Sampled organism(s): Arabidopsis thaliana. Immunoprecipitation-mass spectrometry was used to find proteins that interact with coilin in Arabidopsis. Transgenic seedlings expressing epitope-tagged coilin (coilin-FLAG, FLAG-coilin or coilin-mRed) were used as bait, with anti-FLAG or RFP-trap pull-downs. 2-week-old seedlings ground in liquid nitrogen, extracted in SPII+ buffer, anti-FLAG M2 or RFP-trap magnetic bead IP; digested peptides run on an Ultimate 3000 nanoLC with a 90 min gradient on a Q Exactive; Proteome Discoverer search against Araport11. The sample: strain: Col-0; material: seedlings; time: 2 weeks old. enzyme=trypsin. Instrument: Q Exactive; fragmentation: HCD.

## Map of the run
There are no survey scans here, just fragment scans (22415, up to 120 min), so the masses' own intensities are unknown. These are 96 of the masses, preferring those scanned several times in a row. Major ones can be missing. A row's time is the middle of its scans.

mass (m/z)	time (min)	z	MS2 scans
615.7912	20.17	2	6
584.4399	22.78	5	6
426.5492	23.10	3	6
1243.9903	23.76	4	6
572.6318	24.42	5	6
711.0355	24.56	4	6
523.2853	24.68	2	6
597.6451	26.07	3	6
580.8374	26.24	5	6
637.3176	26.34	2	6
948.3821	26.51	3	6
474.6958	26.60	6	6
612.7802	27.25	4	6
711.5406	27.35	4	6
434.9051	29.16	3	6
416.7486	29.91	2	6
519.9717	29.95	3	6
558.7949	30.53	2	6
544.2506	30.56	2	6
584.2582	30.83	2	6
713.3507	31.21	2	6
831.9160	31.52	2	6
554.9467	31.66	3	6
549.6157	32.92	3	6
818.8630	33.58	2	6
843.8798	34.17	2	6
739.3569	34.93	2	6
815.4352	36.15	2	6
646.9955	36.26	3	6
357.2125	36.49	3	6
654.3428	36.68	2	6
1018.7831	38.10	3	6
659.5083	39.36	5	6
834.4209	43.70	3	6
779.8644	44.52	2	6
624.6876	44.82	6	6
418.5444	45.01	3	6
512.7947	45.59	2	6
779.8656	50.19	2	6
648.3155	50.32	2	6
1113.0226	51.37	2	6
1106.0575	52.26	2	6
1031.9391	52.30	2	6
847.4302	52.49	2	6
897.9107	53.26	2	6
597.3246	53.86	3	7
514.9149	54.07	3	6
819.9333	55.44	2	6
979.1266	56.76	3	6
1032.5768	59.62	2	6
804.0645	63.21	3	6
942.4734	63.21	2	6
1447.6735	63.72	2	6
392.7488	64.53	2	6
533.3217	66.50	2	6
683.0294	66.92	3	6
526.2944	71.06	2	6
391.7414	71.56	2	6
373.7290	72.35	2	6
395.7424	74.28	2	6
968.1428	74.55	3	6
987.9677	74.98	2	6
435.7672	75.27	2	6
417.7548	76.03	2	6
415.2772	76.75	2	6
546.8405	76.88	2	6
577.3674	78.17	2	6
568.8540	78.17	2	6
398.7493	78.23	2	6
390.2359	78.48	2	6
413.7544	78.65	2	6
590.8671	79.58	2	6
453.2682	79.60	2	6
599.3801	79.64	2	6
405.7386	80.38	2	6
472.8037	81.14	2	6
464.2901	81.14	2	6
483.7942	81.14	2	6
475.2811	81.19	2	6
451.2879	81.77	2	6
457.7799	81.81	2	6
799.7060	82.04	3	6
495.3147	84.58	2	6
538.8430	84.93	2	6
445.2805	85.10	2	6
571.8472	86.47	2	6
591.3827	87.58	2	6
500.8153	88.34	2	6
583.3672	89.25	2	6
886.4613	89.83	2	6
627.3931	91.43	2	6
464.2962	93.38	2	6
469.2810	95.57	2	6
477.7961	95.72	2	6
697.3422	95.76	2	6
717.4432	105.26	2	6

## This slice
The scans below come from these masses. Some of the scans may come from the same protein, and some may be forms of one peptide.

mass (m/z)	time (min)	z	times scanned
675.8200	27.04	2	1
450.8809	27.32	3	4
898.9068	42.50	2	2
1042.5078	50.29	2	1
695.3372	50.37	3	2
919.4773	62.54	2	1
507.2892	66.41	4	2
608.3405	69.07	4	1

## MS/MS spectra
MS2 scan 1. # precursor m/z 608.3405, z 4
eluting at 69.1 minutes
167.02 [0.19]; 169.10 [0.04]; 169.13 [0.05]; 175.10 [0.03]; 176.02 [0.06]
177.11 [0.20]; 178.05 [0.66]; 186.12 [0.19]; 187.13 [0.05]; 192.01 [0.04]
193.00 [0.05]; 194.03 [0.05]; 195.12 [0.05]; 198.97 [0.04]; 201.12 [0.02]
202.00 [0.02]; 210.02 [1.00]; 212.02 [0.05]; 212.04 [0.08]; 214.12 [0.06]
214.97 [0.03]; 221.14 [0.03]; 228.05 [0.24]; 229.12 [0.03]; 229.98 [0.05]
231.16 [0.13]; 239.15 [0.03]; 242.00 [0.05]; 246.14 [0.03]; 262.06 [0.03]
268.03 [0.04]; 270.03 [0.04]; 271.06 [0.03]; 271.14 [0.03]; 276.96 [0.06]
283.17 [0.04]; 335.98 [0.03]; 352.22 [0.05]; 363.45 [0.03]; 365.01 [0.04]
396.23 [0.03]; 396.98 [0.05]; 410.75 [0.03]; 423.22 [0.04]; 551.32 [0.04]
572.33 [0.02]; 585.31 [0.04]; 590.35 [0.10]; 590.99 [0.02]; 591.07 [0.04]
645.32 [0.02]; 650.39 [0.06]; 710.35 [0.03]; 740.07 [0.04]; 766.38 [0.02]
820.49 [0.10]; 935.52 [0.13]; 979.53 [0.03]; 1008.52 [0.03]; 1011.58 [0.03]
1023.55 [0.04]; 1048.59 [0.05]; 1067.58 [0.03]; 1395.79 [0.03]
Sequence: NVGIGKDHTIFSLIDGLVKFEK
Confidence: 90%
Next best: none
Explained peaks: 186.12 (a2+), 214.12 (b2+), 271.14 (b3+), 410.75 (y7++), 423.22 (y3+), 551.32 (y4+), 650.39 (y5+), 820.49 (y7+), 935.52 (y8+), 1048.59 (y9+), 1395.79 (y12+)

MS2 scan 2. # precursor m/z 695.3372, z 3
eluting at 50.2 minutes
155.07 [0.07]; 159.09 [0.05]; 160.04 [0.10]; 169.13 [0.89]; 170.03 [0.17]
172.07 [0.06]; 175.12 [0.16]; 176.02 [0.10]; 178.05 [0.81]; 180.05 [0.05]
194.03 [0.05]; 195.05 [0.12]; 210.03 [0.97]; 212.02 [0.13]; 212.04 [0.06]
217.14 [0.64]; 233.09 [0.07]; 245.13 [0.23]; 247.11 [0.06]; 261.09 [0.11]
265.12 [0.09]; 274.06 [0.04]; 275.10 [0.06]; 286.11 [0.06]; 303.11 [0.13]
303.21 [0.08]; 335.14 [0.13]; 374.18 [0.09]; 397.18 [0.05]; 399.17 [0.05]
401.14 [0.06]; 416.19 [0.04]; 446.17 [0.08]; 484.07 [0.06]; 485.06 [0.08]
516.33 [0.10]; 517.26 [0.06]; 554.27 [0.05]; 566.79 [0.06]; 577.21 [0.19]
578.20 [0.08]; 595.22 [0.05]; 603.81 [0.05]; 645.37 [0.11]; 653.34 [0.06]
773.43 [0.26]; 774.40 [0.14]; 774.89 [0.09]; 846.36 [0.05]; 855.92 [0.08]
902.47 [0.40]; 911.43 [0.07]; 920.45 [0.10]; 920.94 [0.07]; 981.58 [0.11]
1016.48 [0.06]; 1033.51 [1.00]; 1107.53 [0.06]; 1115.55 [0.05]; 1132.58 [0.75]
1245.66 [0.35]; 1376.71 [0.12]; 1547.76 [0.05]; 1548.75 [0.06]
Sequence: LMEYGNMLVMEQENVKR
Confidence: 99%
Next best: none
Explained peaks: 172.07 (GN internal), 175.12 (y1+), 217.14 (a2+), 233.09 (ME-CO internal), 245.13 (b2+), 261.09 (ME internal), 303.11 (GNM internal), 303.21 (y2+), 335.14 (YGN internal), 374.18 (b3+), 416.19 (GNML internal), 516.33 (y4+), 517.26 (y8++), 566.79 (y9++), 645.37 (y5+), 773.43 (y6+), 855.92 (y14++), 902.47 (y7+), 911.43 (y15-H2O++), 920.45 (y15++), 1016.48 (y8-NH3+), 1033.51 (y8+), 1115.55 (y9-NH3+), 1132.58 (y9+), 1245.66 (y10+), 1376.71 (y11+), 1547.76 (y13+), 1548.75 (y13+ M+1)

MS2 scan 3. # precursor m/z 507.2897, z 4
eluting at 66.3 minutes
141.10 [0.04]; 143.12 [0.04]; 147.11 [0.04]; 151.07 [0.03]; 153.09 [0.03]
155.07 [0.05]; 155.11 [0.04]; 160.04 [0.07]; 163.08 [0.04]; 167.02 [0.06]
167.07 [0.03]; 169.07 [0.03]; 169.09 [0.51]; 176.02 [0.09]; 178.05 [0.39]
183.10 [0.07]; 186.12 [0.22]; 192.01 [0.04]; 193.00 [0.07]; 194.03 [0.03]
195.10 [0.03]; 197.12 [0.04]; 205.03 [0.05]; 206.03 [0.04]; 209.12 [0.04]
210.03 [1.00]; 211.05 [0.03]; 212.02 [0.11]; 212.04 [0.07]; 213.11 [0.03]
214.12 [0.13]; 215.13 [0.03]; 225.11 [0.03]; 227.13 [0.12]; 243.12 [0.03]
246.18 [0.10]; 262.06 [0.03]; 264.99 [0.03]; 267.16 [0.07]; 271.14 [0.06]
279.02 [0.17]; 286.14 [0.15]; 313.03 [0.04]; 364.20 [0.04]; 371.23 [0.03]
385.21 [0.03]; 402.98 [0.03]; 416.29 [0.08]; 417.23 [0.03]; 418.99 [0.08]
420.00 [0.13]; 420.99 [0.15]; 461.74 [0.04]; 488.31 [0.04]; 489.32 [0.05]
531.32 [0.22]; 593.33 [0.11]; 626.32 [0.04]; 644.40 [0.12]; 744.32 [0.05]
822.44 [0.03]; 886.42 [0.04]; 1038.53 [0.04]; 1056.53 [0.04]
Compared with scan 1, this peptide measures about 404.20 Da lighter. Shared peaks include that scan's b2+ and b3+. Moved by the same mass: that scan's y4+ to 147.11 (y1+ here), y5+ to 246.18 (y2+ here), y7+ to 416.29 (y4+ here), y8+ to 531.32 (y5+ here), y9+ to 644.40 (y6+ here).
Sequence: NVGIGKDHTIFSLIDGLVK
Confidence: 90%
Next best: none
Explained peaks: 147.11 (y1+), 186.12 (a2+), 214.12 (b2+), 246.18 (y2+), 271.14 (b3+), 416.29 (y4+), 461.74 (b9++), 531.32 (y5+), 626.32 (b12-H2O++), 644.40 (y6+)

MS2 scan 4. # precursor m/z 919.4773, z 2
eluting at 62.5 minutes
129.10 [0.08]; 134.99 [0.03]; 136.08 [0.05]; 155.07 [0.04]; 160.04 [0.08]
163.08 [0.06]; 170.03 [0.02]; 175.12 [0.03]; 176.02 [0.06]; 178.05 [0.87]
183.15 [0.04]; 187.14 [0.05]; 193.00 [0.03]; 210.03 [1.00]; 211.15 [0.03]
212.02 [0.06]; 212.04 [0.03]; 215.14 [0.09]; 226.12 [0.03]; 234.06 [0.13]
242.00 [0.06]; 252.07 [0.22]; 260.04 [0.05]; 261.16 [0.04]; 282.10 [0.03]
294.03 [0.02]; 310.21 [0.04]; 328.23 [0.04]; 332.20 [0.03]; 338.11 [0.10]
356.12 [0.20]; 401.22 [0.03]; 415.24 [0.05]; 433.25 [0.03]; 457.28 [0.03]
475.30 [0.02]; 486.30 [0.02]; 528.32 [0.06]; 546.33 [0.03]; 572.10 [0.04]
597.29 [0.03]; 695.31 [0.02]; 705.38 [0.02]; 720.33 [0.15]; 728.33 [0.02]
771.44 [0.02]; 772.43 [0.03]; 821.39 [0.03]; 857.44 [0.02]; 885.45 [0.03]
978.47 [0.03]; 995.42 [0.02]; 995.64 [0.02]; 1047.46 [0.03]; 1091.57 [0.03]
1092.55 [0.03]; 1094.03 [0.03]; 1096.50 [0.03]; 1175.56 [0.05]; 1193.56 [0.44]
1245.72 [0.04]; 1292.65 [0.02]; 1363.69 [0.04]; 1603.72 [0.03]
Sequence: TILFAVPGAFTPTC(+57.02)SQK
Confidence: 99%
Next best: none
Explained peaks: 129.10 (y1-H2O+), 187.14 (a2+), 215.14 (b2+), 226.12 (PGA internal), 310.21 (b3-H2O+), 328.23 (b3+), 332.20 (LFA internal), 415.24 (FAVP internal), 457.28 (b4-H2O+), 475.30 (b4+), 528.32 (b5-H2O+), 546.33 (b5+), 597.29 (y11++), 720.33 (y6+), 821.39 (y7+), 1096.50 (y10+), 1175.56 (y11-H2O+), 1193.56 (y11+), 1292.65 (y12+), 1363.69 (y13+)

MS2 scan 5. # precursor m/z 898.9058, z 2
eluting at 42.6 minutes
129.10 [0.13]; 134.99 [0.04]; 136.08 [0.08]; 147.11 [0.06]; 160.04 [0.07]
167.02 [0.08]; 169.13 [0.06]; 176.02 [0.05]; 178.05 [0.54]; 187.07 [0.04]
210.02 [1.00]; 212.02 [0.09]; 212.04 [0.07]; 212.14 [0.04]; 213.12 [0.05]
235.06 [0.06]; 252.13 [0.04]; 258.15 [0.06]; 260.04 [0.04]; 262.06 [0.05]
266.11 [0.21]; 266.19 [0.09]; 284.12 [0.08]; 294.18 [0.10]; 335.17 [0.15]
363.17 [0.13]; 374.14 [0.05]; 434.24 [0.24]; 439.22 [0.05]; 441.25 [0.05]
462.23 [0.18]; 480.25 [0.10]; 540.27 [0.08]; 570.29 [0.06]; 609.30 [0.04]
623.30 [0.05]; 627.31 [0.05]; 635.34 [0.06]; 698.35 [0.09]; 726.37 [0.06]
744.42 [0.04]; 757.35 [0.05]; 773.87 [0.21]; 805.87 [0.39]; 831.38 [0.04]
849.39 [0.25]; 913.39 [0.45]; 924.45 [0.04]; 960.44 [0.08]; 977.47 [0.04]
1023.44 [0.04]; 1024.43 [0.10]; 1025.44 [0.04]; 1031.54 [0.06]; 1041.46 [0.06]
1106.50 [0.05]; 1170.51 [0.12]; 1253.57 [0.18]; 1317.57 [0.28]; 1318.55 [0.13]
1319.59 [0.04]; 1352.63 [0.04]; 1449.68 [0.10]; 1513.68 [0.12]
Sequence: EGPPVFEQPEM(+15.99)TYEK
Confidence: 99%
Next best: none
Explained peaks: 129.10 (y1-H2O+), 136.08 (imm(Y)), 147.11 (y1+), 187.07 (b2+), 252.13 (GPP internal), 258.15 (y2-H2O+), 266.11 (b3-H2O+), 284.12 (b3+), 294.18 (PPV internal), 363.17 (b4-H2O+), 374.14 (PEM(+15.99) internal), 439.22 (y3+), 441.25 (PPVF internal), 462.23 (b5-H2O+), 480.25 (b5+), 540.27 (y4+), 570.29 (PPVFE internal), 609.30 (b6-H2O+), 623.30 (y5-CH4SO+), 627.31 (b6+), 698.35 (PPVFEQ internal), 757.35 (y12++), 773.87 (y13-CH4SO++), 805.87 (y13++), 849.39 (y7-CH4SO+), 913.39 (y7+), 1023.44 (y8-H2O+), 1024.43 (y8-NH3+), 1041.46 (y8+), 1106.50 (y9-CH4SO+), 1170.51 (y9+), 1253.57 (y10-CH4SO+), 1317.57 (y10+), 1352.63 (y11-CH4SO+), 1449.68 (y12-CH4SO+), 1513.68 (y12+)

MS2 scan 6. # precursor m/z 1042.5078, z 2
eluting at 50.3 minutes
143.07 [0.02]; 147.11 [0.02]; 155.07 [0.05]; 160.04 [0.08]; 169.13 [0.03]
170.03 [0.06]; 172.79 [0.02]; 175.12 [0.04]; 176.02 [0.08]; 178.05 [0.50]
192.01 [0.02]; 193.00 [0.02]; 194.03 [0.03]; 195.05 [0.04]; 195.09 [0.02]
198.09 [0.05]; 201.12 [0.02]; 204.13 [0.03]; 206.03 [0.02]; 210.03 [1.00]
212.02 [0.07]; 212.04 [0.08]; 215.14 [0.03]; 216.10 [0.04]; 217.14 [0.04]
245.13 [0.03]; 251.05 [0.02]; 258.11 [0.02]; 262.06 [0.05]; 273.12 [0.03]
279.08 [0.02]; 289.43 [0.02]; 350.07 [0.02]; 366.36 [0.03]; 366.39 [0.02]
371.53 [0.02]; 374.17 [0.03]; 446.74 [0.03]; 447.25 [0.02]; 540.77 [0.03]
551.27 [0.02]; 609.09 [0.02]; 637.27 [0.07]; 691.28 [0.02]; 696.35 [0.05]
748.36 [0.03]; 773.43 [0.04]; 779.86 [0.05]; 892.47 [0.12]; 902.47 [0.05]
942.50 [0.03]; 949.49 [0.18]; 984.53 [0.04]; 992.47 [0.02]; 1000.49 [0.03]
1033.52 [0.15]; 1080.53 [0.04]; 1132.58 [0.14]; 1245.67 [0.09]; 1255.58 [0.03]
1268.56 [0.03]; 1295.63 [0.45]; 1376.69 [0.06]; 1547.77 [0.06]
Same neutral mass as scan 2, in a different charge state and at about the same time. The peaks in common include that scan's y1+, y6+, y7+, y8+, y9+, y10+, y11+ and y13+.
Sequence: LMEYGNMLVMEQENVKR
Confidence: 90%
Next best: none
Explained peaks: 175.12 (y1+), 217.14 (a2+), 245.13 (b2+), 374.17 (b3+), 691.28 (b6-NH3+), 773.43 (y6+), 902.47 (y7+), 1033.52 (y8+), 1132.58 (y9+), 1245.67 (y10+), 1376.69 (y11+), 1547.77 (y13+)

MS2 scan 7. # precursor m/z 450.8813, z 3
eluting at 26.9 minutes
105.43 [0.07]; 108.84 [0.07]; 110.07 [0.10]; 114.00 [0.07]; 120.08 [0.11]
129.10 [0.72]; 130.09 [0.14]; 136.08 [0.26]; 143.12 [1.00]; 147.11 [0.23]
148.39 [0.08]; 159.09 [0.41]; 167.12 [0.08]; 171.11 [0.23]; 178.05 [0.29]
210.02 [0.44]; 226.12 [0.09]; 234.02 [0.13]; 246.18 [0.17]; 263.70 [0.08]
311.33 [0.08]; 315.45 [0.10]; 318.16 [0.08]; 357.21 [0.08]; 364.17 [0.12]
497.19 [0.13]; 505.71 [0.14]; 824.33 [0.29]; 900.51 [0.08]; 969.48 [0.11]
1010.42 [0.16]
Sequence: AVGIWGC(+57.02)KDC(+57.02)GK
Confidence: 90%
Next best: none
Explained peaks: 129.10 (y1-H2O+), 130.09 (y1-NH3+), 143.12 (a2+), 147.11 (y1+), 159.09 (imm(W)), 171.11 (b2+), 364.17 (y3+), 497.19 (y8-NH3++), 505.71 (y8++), 824.33 (y7+), 1010.42 (y8+)

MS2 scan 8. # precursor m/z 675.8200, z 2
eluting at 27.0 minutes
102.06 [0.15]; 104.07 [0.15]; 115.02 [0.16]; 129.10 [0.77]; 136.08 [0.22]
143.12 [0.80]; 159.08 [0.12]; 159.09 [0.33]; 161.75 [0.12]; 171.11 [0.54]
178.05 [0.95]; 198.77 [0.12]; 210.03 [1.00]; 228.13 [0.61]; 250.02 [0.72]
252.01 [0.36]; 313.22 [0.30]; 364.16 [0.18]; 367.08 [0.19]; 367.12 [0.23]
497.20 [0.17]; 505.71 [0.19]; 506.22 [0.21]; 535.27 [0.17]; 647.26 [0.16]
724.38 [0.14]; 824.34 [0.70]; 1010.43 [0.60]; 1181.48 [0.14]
Same neutral mass as scan 7, in a different charge state and at about the same time. Recurring here: that scan's b2+, y3+, y7+, y8+ and y8++.
Sequence: AVGIWGC(+57.02)KDC(+57.02)GK
Confidence: 90%
Next best: none
Explained peaks: 129.10 (y1-H2O+), 143.12 (a2+), 159.09 (imm(W)), 171.11 (b2+), 228.13 (b3+), 364.16 (y3+), 497.20 (y8-NH3++), 505.71 (y8++), 506.22 (y8++ M+1), 824.34 (y7+), 1010.43 (y8+)

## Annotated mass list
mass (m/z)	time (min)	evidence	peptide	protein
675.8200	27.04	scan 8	AVGIWGC(+57.02)KDC(+57.02)GK	RPL37AC
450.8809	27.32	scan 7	AVGIWGC(+57.02)KDC(+57.02)GK	RPL37AC
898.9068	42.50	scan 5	EGPPVFEQPEM(+15.99)TYEK	RCA
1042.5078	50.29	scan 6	LMEYGNMLVMEQENVKR	RCA
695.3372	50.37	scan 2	LMEYGNMLVMEQENVKR	RCA
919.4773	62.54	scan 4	TILFAVPGAFTPTC(+57.02)SQK	PRXIIE
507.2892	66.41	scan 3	NVGIGKDHTIFSLIDGLVK	RPL27
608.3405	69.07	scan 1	NVGIGKDHTIFSLIDGLVKFEK	RPL27

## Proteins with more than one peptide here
- Scans 1 and 3: 2 peptides of Large ribosomal subunit protein bL27c (RPL27, Q9FLN4). These scans cover residues 107-128 of its 198 residues.
- Scans 2, 5 and 6: 2 peptides of Ribulose bisphosphate carboxylase/oxygenase activase, chloroplastic (RCA, P10896). These scans cover residues 378-409 of its 474 residues.